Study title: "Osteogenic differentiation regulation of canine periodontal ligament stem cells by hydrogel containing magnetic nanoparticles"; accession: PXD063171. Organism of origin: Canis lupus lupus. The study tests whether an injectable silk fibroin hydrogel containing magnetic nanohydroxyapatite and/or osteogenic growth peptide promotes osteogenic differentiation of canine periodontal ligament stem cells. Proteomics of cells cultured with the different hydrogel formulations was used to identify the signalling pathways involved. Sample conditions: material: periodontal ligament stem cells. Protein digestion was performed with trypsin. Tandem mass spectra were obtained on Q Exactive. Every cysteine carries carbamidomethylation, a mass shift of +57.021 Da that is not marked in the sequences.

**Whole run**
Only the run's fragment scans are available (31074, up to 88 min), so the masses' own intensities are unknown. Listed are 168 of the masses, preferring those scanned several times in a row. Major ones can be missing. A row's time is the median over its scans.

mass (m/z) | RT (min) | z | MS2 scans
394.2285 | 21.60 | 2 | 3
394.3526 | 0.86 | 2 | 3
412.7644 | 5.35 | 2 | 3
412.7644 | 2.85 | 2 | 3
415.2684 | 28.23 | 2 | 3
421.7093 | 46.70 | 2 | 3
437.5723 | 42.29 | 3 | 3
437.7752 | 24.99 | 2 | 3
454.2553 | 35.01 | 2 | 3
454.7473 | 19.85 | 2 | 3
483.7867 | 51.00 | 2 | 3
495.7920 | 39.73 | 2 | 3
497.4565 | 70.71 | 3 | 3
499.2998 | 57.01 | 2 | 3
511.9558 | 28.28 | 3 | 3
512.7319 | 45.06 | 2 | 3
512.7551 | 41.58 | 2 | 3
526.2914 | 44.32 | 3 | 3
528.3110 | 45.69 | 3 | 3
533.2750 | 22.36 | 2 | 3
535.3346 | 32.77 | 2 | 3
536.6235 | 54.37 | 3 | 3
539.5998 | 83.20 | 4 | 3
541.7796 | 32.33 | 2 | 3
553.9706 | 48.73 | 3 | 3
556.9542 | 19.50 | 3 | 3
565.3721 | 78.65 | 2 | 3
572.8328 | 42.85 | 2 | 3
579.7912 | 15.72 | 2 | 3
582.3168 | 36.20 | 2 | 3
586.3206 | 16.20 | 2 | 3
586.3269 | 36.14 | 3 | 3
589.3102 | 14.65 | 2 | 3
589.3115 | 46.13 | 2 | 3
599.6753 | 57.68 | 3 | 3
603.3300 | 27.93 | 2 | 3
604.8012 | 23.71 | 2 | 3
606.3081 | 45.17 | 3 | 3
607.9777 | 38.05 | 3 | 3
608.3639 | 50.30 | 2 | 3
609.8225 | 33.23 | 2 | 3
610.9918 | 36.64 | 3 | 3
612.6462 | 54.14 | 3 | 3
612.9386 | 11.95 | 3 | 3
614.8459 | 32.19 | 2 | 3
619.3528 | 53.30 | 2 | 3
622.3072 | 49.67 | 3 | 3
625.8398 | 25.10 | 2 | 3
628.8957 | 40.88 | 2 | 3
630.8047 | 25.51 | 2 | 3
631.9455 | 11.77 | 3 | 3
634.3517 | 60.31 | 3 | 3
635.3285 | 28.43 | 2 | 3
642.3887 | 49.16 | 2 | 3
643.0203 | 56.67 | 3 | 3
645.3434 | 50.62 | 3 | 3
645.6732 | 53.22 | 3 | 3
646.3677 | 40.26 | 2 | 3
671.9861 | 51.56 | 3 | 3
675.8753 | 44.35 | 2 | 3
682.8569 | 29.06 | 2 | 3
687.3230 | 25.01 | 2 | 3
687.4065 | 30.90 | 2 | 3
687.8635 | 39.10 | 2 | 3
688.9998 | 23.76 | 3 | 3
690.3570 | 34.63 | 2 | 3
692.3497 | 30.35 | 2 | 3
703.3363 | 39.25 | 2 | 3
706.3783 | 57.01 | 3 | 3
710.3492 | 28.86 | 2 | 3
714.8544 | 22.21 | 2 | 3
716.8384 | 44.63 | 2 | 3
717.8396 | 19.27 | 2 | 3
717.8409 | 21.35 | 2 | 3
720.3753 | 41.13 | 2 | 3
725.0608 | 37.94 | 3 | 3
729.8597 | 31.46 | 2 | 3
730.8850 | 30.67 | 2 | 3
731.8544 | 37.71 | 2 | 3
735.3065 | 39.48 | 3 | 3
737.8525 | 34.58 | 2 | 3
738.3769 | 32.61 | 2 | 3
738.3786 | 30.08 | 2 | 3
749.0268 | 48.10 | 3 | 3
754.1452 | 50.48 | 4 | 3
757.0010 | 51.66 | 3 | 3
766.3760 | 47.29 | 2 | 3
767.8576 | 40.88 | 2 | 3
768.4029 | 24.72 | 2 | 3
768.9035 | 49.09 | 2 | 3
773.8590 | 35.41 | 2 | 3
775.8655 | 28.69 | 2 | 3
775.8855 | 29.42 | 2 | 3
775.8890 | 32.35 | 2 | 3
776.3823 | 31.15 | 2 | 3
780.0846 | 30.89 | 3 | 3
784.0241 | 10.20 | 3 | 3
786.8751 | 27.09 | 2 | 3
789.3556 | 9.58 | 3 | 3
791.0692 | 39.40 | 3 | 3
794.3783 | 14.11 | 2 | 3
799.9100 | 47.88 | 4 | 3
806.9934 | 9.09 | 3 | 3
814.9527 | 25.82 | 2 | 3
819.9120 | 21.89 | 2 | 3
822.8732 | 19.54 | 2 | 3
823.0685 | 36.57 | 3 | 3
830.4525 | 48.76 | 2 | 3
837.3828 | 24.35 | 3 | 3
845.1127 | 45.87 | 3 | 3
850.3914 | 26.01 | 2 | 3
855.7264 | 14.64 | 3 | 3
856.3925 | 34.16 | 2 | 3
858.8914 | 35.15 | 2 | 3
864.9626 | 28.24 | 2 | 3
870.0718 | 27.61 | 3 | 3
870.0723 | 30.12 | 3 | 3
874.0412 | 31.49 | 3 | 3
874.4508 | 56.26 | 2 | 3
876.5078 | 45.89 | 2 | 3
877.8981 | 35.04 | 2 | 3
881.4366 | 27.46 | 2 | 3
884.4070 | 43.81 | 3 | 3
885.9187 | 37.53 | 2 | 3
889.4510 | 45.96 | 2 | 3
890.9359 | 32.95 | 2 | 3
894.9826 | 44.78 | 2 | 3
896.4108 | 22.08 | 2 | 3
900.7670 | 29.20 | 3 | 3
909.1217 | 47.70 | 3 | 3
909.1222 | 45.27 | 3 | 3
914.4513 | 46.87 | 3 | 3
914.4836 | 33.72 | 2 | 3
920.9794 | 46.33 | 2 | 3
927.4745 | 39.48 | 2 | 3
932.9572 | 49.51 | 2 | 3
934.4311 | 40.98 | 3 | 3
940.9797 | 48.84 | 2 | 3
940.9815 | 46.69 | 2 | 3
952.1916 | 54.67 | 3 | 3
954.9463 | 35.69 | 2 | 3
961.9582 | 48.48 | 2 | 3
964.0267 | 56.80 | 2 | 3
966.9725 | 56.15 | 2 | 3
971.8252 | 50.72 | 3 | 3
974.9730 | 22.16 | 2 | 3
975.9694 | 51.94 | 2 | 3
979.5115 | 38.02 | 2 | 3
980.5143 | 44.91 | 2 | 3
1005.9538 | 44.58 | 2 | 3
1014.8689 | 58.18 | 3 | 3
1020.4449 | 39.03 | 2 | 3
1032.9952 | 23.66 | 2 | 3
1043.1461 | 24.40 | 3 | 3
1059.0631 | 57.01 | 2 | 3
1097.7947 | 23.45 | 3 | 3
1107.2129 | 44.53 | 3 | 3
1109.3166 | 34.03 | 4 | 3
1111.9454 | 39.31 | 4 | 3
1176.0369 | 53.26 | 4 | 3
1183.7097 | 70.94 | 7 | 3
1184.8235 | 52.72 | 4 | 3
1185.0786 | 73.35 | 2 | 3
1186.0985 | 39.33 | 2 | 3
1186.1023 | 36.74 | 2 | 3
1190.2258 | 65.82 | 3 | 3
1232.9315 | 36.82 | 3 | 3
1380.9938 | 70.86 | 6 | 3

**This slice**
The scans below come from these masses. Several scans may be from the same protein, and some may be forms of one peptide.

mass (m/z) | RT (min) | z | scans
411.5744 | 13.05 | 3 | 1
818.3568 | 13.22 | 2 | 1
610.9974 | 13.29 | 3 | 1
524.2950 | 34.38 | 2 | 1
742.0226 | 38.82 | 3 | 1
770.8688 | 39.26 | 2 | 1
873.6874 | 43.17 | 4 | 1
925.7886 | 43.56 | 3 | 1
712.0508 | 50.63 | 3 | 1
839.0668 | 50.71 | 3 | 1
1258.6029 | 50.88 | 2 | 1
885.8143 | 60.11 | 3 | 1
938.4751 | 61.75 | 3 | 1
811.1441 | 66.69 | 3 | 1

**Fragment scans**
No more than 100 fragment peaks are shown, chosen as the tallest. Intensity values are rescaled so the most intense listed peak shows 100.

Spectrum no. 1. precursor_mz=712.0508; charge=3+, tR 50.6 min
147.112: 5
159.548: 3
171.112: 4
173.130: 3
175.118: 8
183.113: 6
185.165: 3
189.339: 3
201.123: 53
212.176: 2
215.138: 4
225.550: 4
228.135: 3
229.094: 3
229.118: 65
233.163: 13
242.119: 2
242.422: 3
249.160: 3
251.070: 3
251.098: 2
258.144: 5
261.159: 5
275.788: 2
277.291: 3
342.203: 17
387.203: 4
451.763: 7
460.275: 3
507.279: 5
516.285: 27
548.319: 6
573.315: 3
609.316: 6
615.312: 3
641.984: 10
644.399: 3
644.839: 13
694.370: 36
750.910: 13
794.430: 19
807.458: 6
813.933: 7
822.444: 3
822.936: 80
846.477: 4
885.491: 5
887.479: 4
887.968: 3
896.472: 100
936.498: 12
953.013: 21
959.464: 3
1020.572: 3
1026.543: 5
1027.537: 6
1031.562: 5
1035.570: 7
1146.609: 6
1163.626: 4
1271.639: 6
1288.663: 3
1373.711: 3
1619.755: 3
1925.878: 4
Sequences that fit: {"DLLFGSIVAADEPTRPIYR as its M+1 isotope": 0.99}
From: Laminin G domain-containing protein (A0A8C0Z470)
What each peak is:
896.472: y16^2+
822.936: y15^2+
229.118: b2
201.123: a2
694.370: y12^2+
516.285: y8^2+
953.013: y17^2+
794.430: y14^2+
342.203: b3
644.839: y11^2+
233.163: int LF-CO
750.910: y13^2+
175.118: y1
451.763: y7^2+
813.933: y15-H2O^2+
548.319: y4
1271.639: y11-NH3
609.316: y10^2+
885.491: y7-NH3
258.144: int GSI
261.159: int LF
1031.562: y8
507.279: y8-H2O^2+
171.112: int VA
615.312: b6-H2O
887.968: y16-NH3^2+
1288.663: y11

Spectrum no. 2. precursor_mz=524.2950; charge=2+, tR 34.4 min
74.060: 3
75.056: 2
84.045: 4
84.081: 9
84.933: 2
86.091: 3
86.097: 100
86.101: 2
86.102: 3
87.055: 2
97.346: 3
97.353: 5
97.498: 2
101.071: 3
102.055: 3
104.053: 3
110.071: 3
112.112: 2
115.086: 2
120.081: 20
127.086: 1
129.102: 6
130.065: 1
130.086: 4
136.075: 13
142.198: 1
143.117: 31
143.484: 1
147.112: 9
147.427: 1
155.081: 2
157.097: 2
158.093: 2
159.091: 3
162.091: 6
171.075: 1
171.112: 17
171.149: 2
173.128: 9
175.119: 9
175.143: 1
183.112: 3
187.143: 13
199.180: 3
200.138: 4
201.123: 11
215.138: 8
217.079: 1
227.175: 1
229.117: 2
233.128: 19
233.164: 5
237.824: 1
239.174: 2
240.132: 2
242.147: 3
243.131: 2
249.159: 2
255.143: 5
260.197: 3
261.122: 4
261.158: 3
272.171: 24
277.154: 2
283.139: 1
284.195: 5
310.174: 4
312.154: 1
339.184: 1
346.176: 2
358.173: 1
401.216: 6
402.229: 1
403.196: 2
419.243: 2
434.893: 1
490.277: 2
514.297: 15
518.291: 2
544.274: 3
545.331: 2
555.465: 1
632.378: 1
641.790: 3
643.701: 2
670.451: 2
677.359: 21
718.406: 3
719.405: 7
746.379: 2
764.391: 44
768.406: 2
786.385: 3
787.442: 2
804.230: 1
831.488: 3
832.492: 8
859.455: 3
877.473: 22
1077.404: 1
Sequences that fit: {"GILSYLEPR": 0.99}
From: Laminin G domain-containing protein (A0A8C0Z470)
What each peak is:
86.097: imm(L/I)
764.391: y6
143.117: a2
272.171: y2
877.473: y7
677.359: y5
171.112: b2
514.297: y4
136.075: imm(Y)
201.123: int LS
173.128: int LS-CO
175.119: y1
215.138: int LE-CO
401.216: y3
255.143: y2-NH3
284.195: b3
84.045: imm(E-H2O)
102.055: imm(E)
183.112: int LS-H2O
199.180: int IL-CO
746.379: y6-H2O
277.154: int YL
249.159: int YL-CO
243.131: int LE
158.093: y1-NH3
227.175: int IL
339.184: y5^2+

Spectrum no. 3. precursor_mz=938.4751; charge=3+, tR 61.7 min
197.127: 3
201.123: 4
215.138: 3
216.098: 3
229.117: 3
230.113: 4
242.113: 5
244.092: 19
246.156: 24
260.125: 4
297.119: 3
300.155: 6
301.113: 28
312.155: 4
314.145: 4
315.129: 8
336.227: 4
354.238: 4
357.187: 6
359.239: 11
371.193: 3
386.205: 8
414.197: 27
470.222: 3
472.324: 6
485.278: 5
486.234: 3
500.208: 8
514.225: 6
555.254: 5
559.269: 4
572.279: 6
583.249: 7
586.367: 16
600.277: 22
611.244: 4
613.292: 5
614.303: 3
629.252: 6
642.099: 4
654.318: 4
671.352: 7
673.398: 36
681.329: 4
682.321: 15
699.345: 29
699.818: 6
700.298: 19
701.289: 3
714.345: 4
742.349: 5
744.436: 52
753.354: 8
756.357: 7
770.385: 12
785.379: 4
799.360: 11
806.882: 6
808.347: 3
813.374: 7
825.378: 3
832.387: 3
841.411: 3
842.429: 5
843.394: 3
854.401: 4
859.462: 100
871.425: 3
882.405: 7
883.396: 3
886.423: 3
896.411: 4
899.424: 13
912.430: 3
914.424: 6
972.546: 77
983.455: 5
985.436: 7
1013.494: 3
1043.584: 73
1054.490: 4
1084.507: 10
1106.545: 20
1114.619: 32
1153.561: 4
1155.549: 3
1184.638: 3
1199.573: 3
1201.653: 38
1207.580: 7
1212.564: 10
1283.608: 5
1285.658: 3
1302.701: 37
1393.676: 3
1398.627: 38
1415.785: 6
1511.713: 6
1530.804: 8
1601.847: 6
Sequences that fit: {"NEGLWVAEGQQADITSAALDASNLLAR": 0.99}
From: Laminin G domain-containing protein (A0A8C0Z470)
What each peak is:
859.462: y8
972.546: y9
1043.584: y10
744.436: y7
1201.653: y12
1398.627: b13
1302.701: y13
673.398: y6
1114.619: y11
699.345: b6
301.113: b3
414.197: b4
246.156: y2
600.277: b5
244.092: b2
586.367: y5
682.321: b6-NH3
899.424: b8
770.385: b7
359.239: y3
1212.564: b11
1084.507: b10
1530.804: y15
386.205: a4
315.129: int EGQ
753.354: b7-NH3
882.405: b8-NH3
671.352: a6
583.249: b5-NH3
572.279: a5
472.324: y4
300.155: int EGL
1415.785: y14
1511.713: b14
1601.847: y16
242.113: int TSA-H2O
1283.608: b12
842.429: y8-NH3
230.113: int SAA
201.123: int DI-CO
681.329: b6-H2O
314.145: int GQQ
260.125: int TSA
297.119: int EGQ-H2O
871.425: a8
215.138: int IT
486.234: int EGLW
229.117: int DI
371.193: int AALD
216.098: a2
1285.658: y25^2+
197.127: int IT-H2O

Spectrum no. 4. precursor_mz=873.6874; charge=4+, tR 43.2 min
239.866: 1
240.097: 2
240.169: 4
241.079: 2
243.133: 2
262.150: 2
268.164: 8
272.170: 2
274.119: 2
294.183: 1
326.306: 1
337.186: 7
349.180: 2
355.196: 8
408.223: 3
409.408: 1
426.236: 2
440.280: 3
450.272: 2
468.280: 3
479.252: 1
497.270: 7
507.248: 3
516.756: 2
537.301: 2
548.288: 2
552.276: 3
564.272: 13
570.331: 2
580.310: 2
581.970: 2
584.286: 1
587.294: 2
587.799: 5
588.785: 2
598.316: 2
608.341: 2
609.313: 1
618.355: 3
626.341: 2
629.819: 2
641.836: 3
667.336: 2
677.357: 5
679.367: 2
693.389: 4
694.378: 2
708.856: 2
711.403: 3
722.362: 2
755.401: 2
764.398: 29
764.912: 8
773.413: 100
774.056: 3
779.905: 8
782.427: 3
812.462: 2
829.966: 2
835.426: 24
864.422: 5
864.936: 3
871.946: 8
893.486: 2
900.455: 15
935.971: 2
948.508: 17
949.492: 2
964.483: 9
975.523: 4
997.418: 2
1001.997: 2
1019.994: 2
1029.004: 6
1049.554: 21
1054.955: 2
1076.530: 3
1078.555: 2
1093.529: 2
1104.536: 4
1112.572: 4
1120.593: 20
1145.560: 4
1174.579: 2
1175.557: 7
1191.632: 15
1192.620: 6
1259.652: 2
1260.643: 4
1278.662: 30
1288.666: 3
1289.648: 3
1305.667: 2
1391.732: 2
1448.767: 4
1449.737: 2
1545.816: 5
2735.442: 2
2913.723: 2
Sequences that fit: {"QEALTGAHLEAALEEGAGPSPTTFHYELVQAPR as its M+1 isotope": 0.90}
From: Laminin G domain-containing protein (A0A8C0Z470)
What each peak is:
900.455: y16^2+
964.483: y18^2+
871.946: y15^2+
779.905: y13^2+
1175.557: b12-NH3
1029.004: y19^2+
587.799: b12-H2O^2+
1104.536: b11-NH3
975.523: y8
1112.572: y9
552.276: b11-H2O^2+
1288.666: b13-NH3
1093.529: y20^2+
1259.652: y10
1174.579: b12-H2O
570.331: y5
1078.555: y31^3+
935.971: y17^2+
272.170: y2
240.097: b2-H2O
812.462: y7
722.362: y12-H2O^2+
1019.994: y19-H2O^2+
1305.667: b13
708.856: b14-H2O^2+
241.079: b2-NH3
548.288: y9-NH3^2+
516.756: b10-H2O^2+
479.252: y8-H2O^2+

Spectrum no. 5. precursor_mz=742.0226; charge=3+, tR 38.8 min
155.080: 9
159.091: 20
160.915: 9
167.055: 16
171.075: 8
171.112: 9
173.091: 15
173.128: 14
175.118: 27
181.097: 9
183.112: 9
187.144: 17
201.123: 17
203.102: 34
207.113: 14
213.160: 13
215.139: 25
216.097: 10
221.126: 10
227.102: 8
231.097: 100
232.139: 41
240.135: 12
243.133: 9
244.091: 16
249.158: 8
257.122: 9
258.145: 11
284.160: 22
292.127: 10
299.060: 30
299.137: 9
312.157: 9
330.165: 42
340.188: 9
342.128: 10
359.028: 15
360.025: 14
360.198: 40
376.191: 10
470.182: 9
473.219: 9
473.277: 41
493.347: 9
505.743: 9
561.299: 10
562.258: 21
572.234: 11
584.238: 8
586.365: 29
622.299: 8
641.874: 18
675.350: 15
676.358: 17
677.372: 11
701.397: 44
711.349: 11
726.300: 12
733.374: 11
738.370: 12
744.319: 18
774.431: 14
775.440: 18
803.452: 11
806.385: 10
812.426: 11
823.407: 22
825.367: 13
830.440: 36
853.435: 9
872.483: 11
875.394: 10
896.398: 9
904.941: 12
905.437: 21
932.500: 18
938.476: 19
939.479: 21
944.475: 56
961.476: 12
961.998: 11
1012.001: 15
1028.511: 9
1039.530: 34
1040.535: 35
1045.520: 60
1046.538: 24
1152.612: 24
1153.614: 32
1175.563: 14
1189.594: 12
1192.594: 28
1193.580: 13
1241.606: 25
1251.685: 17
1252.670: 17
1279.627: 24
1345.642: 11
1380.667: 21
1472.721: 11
Sequences that fit: {"GAQDEATAVTSFTNEDLLQGR as its M+1 isotope": 0.99}
From: Laminin G domain-containing protein (A0A8C0Z470)
What each peak is:
1045.520: y9
944.475: y8
701.397: y6
232.139: y2
473.277: y4
360.198: y3
830.440: y7
586.365: y5
1192.594: y10
175.118: y1
1279.627: y11
1380.667: y12
744.319: b8
1175.563: y10-NH3
825.367: b9-H2O
726.300: b8-H2O
812.426: y7-H2O
572.234: b6
1028.511: y9-NH3
853.435: y16-NH3^2+
257.122: b3

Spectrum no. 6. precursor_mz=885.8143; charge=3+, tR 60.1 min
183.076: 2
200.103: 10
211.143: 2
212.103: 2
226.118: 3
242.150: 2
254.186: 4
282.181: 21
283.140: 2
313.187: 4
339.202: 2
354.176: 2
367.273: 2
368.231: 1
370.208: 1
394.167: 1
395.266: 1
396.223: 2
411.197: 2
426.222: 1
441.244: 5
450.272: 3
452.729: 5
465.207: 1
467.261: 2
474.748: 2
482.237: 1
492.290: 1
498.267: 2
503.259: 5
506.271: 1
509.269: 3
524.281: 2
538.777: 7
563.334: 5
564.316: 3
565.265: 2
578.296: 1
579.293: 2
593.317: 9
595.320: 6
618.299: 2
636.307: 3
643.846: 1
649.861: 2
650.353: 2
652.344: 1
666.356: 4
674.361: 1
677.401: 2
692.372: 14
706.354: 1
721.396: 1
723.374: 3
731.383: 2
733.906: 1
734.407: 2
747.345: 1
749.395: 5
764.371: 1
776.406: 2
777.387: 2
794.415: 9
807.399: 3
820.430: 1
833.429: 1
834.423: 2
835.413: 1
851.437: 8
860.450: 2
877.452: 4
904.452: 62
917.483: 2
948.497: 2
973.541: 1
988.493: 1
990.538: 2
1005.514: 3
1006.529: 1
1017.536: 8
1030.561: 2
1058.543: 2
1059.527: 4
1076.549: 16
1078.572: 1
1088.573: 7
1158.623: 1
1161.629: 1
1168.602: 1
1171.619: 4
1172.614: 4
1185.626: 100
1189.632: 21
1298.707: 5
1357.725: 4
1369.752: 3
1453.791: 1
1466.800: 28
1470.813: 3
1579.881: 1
Sequences that fit: {"AQLQGPAGAGPGALPALPALPDEAFAVR": 0.99}
From: Laminin G domain-containing protein (A0A8C0Z470)
What each peak is:
1185.626: y11
904.452: y8
1466.800: y14
282.181: int ALP
1189.632: b14
1076.549: b13
692.372: y6
200.103: b2
593.317: y11^2+
794.415: b9
1017.536: y9
851.437: b10
1088.573: y10
595.320: b6
563.334: y5
452.729: y8^2+
441.244: b4
1298.707: y12
313.187: b3
1172.614: b14-NH3
1171.619: b14-H2O
666.356: b7
1357.725: b16
1059.527: b13-NH3
509.269: y9^2+
1005.514: b12
807.399: y7
450.272: int PALPA
1470.813: b17
723.374: b8
226.118: int GPA
1369.752: y13
396.223: int LQGP
649.861: y12^2+
1058.543: b13-H2O
777.387: b9-NH3
498.267: b5
354.176: int QGPA
212.103: int GPG
183.076: b2-NH3
211.143: int LP
283.140: int QGP
339.202: int PGAL
734.407: y14^2+ isotope
948.497: b11
776.406: b9-H2O
242.150: int QL
492.290: y4
395.266: int LPAL
1161.629: a14
706.354: b8-NH3
988.493: b12-NH3
674.361: y6-H2O
833.429: b10-H2O
1453.791: b17-NH3
578.296: b6-NH3
733.906: y14^2+
1168.602: y11-NH3
370.208: int QLQ
1579.881: y15

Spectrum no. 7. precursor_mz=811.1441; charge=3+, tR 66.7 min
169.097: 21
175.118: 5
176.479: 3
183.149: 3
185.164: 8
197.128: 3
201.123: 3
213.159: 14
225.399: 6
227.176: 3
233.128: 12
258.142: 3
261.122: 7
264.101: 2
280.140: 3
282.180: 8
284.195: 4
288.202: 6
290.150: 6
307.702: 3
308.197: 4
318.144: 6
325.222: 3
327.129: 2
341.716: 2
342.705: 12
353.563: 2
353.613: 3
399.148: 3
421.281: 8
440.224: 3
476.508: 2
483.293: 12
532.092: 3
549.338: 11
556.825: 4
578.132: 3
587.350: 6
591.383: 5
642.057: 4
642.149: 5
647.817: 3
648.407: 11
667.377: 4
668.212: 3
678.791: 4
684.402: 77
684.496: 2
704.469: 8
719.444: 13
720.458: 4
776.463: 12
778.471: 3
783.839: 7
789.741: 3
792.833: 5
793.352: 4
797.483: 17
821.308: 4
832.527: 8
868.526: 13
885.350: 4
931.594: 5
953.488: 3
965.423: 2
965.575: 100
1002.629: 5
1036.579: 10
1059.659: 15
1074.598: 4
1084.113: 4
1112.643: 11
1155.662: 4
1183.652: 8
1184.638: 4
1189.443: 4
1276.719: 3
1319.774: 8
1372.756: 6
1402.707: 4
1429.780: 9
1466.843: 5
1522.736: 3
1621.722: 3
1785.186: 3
Sequences that fit: {"VLAPPLLQVAGPYFPALPGLELR": 0.99}
From: Laminin G domain-containing protein (A0A8C0Z470)
What each peak is:
965.575: y9
684.402: y6
169.097: int AP
797.483: y7
1059.659: b11
213.159: b2
868.526: y8
233.128: int PY-CO
483.293: y9^2+
342.705: y6^2+
549.338: int PPLLQ
648.407: int PPLLQV
1112.643: y10
1429.780: y13
704.469: b7
185.164: a2
1319.774: b13
832.527: b8
421.281: int PPLL
282.180: int LAP
261.122: int PY
1372.756: y12
288.202: y2
318.144: int GPY
587.350: y5
1466.843: b14
1002.629: b10
591.383: b6
175.118: y1
931.594: b9
556.825: y10^2+
284.195: b3
667.377: y6-NH3
308.197: int PPL
227.176: int LL

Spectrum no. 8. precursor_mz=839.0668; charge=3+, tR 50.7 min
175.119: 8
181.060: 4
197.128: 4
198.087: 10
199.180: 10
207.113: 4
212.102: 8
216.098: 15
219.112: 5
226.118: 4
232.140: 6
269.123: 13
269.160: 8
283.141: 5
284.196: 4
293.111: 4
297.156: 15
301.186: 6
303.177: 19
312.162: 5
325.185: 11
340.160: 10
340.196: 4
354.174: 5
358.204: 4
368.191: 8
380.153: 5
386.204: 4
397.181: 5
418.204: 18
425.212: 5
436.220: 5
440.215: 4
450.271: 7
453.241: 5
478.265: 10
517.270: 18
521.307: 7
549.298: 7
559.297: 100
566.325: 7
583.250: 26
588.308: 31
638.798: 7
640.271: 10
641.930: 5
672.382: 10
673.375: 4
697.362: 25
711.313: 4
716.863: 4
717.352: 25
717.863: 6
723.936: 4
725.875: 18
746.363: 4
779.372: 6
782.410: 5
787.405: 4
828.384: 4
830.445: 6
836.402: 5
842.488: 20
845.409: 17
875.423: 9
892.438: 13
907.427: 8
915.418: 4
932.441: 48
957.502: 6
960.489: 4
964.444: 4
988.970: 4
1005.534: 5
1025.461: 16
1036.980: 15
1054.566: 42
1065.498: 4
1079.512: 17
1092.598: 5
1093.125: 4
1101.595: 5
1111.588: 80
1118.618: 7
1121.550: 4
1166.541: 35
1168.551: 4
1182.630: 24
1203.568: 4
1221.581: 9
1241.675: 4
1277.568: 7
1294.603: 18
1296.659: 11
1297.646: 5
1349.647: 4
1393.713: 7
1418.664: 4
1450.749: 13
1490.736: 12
Sequences that fit: {"GASVAGPPSWDPVQSFSQEAVDAGR": 0.99}
From: Laminin G domain-containing protein (A0A8C0Z470)
What each peak is:
932.441: y9
1166.541: y11
588.308: y6
583.250: int PPSWD
717.352: y7
303.177: y3
1294.603: y12
517.270: y5
418.204: y4
1079.512: y10
845.409: y8
1025.461: b11
216.098: b3
297.156: b4-H2O
1036.980: y19^2+
892.438: b10-H2O
325.185: int PVQ
198.087: b3-H2O
1221.581: b13
368.191: b5-H2O
175.119: y1
638.798: y12-H2O^2+
1277.568: y12-NH3
232.140: y2
425.212: b6-H2O
1349.647: b14
915.418: y9-NH3
440.215: int DPVQ
386.204: b5
1203.568: b13-H2O
226.118: int AGP
828.384: y8-NH3
1065.498: y20^2+
1418.664: b15-H2O

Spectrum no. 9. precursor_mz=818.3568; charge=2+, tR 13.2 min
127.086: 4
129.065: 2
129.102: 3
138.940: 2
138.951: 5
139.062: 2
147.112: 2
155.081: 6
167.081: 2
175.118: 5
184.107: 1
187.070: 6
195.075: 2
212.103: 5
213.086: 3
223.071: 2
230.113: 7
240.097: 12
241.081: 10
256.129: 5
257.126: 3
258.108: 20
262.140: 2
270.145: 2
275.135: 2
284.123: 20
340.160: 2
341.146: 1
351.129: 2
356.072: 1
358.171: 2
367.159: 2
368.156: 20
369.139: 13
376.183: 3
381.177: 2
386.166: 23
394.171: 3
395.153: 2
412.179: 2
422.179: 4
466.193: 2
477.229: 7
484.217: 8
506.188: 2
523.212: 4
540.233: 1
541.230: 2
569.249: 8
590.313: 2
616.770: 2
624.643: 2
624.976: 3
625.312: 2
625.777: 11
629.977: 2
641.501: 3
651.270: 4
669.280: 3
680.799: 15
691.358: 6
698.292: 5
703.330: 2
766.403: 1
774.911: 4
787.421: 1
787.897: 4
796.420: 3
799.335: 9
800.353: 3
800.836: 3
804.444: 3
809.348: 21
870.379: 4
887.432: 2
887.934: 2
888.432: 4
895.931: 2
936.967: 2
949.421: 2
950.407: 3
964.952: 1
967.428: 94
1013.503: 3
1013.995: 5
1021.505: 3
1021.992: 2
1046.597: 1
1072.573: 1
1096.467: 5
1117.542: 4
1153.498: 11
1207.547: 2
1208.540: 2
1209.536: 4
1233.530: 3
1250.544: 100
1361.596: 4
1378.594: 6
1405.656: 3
Sequences that fit: {"QEQPGEPATEFSCR": 0.99}
From: Laminin G domain-containing protein (A0A8C0Z470)
What each peak is:
1250.544: y11
967.428: y8
386.166: b3
809.348: p-H2O^2+
258.108: b2
368.156: b3-H2O
284.123: int PGE
680.799: y12-H2O^2+
369.139: b3-NH3
240.097: b2-H2O
625.777: y11^2+
1153.498: y10
241.081: b2-NH3
799.335: y6
484.217: y8^2+
569.249: y4
230.113: a2
187.070: int GE
155.081: int PG
1378.594: y12
698.292: y5
1096.467: y9
175.118: y1
422.179: y3
523.212: b5-NH3
870.379: y7
651.270: b6-H2O
127.086: int PG-CO
1361.596: y12-NH3
1233.530: y11-NH3
950.407: y8-NH3
669.280: b6
949.421: y8-H2O
466.193: b4-NH3
616.770: y11-H2O^2+
412.179: int EQPG
381.177: int PGEP
270.145: int PAT
358.171: a3
540.233: b5

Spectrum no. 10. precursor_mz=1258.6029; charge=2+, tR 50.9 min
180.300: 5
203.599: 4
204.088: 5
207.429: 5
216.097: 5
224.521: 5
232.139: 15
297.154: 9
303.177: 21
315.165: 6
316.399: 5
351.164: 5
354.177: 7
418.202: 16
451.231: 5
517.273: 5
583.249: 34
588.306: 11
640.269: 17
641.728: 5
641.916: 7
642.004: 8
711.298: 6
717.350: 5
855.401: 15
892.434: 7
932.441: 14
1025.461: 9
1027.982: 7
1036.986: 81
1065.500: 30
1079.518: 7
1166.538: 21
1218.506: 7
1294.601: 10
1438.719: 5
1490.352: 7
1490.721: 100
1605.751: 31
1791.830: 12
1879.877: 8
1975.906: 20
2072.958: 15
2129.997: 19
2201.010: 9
Sequences that fit: {"GASVAGPPSWDPVQSFSQEAVDAGR as its M+1 isotope": 0.99}
From: Laminin G domain-containing protein (A0A8C0Z470)
What each peak is:
1490.721: y14
1036.986: y19^2+
583.249: int PPSWD
1605.751: y15
1065.500: y20^2+
303.177: y3
1166.538: y11
1975.906: y18
2129.997: y20
418.202: y4
2072.958: y19
232.139: y2
932.441: y9
1791.830: y16
588.306: y6
1294.601: y12
297.154: b4-H2O
1025.461: b11
2201.010: y21
1079.518: y10
892.434: b10-H2O
1027.982: y19-H2O^2+
315.165: b4
717.350: y7
216.097: b3
517.273: y5

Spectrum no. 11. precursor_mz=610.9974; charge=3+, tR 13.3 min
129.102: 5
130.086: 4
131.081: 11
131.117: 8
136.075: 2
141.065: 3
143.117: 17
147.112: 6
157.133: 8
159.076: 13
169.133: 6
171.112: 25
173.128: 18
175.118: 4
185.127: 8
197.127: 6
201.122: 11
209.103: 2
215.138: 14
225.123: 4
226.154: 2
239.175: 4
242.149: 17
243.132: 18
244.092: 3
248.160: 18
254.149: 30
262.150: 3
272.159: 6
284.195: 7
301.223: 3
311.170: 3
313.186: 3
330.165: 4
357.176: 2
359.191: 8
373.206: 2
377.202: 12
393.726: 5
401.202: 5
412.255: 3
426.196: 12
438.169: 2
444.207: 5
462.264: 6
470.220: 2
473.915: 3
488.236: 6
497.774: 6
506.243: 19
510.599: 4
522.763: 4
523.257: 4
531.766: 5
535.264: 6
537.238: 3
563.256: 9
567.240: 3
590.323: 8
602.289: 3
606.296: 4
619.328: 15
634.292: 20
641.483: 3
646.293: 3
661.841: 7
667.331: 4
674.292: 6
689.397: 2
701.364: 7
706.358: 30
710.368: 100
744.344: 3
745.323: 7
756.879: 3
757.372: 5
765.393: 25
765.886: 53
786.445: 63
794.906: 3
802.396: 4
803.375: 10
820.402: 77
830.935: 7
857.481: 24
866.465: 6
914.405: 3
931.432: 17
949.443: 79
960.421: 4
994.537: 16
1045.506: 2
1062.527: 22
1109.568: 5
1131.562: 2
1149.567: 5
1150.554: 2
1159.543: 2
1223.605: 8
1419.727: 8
Sequences that fit: {"VAIQPVNDHAPVQTVSR": 0.99}
From: Laminin G domain-containing protein (A0A8C0Z470)
What each peak is:
710.368: y13^2+
786.445: y7
765.886: y14-NH3^2+
171.112: b2
765.393: y14-H2O^2+
857.481: y8
634.292: int PVNDHA
143.117: a2
994.537: y9
426.196: int PVND
563.256: int PVNDH
1419.727: y13
1223.605: y11
590.323: y5
284.195: b3
830.935: y15^2+
701.364: y13-H2O^2+
661.841: y12^2+
866.465: y16^2+
462.264: y4
497.774: y9^2+
1109.568: y10
393.726: y7^2+
175.118: y1
262.150: y2
311.170: int PVN
313.186: int AIQ
412.255: b4
689.397: y6
438.169: int NDHA

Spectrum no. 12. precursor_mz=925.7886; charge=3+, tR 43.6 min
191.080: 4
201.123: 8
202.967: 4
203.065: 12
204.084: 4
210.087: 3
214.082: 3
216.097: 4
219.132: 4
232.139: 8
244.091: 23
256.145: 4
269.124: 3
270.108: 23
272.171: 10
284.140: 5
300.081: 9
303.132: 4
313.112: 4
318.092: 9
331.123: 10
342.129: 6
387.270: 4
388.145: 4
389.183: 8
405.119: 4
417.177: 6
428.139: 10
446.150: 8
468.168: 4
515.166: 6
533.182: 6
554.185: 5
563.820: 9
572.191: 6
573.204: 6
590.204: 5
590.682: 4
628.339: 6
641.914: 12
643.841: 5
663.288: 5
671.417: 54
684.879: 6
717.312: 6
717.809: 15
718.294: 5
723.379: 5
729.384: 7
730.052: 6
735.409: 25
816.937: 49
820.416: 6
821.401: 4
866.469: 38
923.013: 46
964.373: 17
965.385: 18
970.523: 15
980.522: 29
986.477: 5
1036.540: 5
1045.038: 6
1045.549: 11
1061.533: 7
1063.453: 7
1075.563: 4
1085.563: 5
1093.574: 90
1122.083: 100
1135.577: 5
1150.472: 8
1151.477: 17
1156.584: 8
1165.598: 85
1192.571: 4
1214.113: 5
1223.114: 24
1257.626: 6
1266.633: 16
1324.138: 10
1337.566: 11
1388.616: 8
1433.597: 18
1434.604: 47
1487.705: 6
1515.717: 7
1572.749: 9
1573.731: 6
Sequences that fit: {"GADSDSGPEDLVYTIERPSN(deam)GQVVLR": 0.98}
From: Laminin G domain-containing protein (A0A8C0Z470)
What each peak is:
1122.083: y20^2+
1093.574: y19^2+
1165.598: y21^2+
671.417: y6
816.937: y14^2+
923.013: y16^2+
866.469: y15^2+
980.522: y17^2+
735.409: y13^2+
1223.114: y22^2+
244.091: b3
1266.633: y23^2+
970.523: y9
203.065: int DS
1045.549: y18^2+ isotope
331.123: b4
1324.138: y24^2+
428.139: b5-H2O
300.081: int DSD-H2O
563.820: y10^2+
318.092: int DSD
1156.584: y21-H2O^2+
446.150: b5
533.182: b6
684.879: y12^2+
572.191: b7-H2O
1257.626: y23-H2O^2+
342.129: int PED
515.166: b6-H2O
628.339: y11^2+
1045.038: y18^2+
1214.113: y22-H2O^2+
590.204: b7
1036.540: y18-NH3^2+
388.145: int SN(deam)GQ
313.112: b4-H2O
387.270: y3
216.097: a3

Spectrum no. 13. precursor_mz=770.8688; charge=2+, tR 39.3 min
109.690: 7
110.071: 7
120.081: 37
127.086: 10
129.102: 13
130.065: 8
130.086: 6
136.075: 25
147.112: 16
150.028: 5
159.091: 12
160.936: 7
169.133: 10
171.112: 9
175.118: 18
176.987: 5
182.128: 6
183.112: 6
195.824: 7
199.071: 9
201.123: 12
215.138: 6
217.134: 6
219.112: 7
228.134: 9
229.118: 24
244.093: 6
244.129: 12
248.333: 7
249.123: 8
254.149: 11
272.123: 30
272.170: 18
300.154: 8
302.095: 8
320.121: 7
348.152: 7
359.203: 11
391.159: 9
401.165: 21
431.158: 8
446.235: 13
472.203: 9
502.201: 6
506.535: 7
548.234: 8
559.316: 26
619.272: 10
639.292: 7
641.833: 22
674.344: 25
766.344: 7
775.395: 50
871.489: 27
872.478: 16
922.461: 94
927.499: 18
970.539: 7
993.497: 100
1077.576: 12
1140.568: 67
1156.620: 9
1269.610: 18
Sequences that fit: {"GDVEFAFTDLSSPR": 0.99}
From: Laminin G domain-containing protein (A0A8C0Z470)
What each peak is:
993.497: y9
922.461: y8
1140.568: y10
775.395: y7
120.081: imm(F)
272.123: b3
559.316: y5
674.344: y6
229.118: int VE
401.165: b4
1269.610: y11
272.170: y2
175.118: y1
446.235: y4
201.123: int LS
244.129: a3
359.203: y3
619.272: b6
249.123: int FT
548.234: b5
219.112: int FA
766.344: b7
348.152: int EFA
183.112: int LS-H2O

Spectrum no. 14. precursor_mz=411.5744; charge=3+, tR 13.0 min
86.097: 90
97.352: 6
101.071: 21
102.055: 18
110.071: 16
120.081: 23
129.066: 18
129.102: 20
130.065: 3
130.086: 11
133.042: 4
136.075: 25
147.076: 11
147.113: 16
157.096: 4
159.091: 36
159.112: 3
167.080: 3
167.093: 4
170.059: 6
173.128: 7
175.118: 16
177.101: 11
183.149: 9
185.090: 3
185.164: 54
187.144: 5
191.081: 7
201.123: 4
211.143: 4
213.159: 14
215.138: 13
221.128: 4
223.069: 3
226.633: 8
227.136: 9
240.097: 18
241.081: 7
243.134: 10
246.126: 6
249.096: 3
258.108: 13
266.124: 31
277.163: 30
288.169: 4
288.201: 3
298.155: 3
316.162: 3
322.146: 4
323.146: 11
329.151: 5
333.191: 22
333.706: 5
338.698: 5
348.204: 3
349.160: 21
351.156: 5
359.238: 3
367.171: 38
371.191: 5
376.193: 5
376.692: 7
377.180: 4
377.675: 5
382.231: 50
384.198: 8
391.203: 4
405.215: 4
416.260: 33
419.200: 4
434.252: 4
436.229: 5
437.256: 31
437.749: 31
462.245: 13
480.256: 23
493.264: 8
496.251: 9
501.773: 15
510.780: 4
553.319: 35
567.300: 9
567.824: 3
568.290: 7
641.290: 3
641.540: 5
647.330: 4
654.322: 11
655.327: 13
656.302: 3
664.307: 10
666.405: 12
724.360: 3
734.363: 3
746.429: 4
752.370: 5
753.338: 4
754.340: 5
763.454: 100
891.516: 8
Sequences that fit: {"VLEQPLHGALR": 0.99}
From: Laminin G domain-containing protein (A0A8C0Z470)
What each peak is:
763.454: y7
86.097: imm(L/I)
185.164: a2
382.231: y7^2+
553.319: y5
416.260: y4
266.124: int HGA
277.163: y5^2+
101.071: imm(Q)
240.097: int EQ-H2O
102.055: imm(E)
129.066: int GA
110.071: imm(H)
175.118: y1
501.773: y9-H2O^2+
213.159: b2
258.108: int EQ
215.138: int LE-CO
666.405: y6
243.134: int LE
183.149: int PL-CO
891.516: y8
371.191: int LEQ
333.706: y6^2+
746.429: y7-NH3
510.780: y9^2+
211.143: int PL
288.201: y2
359.238: y3
348.204: int PLH

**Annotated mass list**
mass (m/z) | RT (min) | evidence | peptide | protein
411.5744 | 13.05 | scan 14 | VLEQPLHGALR | Laminin G domain-containing protein (A0A8C0Z470)
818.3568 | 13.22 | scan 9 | QEQPGEPATEFSCR | Laminin G domain-containing protein (A0A8C0Z470)
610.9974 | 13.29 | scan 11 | VAIQPVNDHAPVQTVSR | Laminin G domain-containing protein (A0A8C0Z470)
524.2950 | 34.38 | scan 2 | GILSYLEPR | Laminin G domain-containing protein (A0A8C0Z470)
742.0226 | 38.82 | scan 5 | GAQDEATAVTSFTNEDLLQGR as its M+1 isotope | Laminin G domain-containing protein (A0A8C0Z470)
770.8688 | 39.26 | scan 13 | GDVEFAFTDLSSPR | Laminin G domain-containing protein (A0A8C0Z470)
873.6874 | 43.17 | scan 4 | QEALTGAHLEAALEEGAGPSPTTFHYELVQAPR as its M+1 isotope | Laminin G domain-containing protein (A0A8C0Z470)
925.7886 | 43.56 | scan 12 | GADSDSGPEDLVYTIERPSN(deam)GQVVLR | Laminin G domain-containing protein (A0A8C0Z470)
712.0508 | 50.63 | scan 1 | DLLFGSIVAADEPTRPIYR as its M+1 isotope | Laminin G domain-containing protein (A0A8C0Z470)
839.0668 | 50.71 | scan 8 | GASVAGPPSWDPVQSFSQEAVDAGR | Laminin G domain-containing protein (A0A8C0Z470)
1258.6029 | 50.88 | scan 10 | GASVAGPPSWDPVQSFSQEAVDAGR as its M+1 isotope | Laminin G domain-containing protein (A0A8C0Z470)
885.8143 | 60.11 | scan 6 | AQLQGPAGAGPGALPALPALPDEAFAVR | Laminin G domain-containing protein (A0A8C0Z470)
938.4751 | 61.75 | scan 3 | NEGLWVAEGQQADITSAALDASNLLAR | Laminin G domain-containing protein (A0A8C0Z470)
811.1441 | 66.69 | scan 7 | VLAPPLLQVAGPYFPALPGLELR | Laminin G domain-containing protein (A0A8C0Z470)

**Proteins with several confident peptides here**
- Scans 1, 2, 3, 4, 5, 6, 7, 8, 9, 10, 11, 12, 13 and 14: 13 peptides of Laminin G domain-containing protein (A0A8C0Z470). These scans cover residues 297-305, 579-592, 772-804, 923-943, 983-999, 1036-1054, 1267-1291, 1348-1381, 1473-1498, 1684-1710, 1776-1803 and 1979-1992 of its 2281 residues.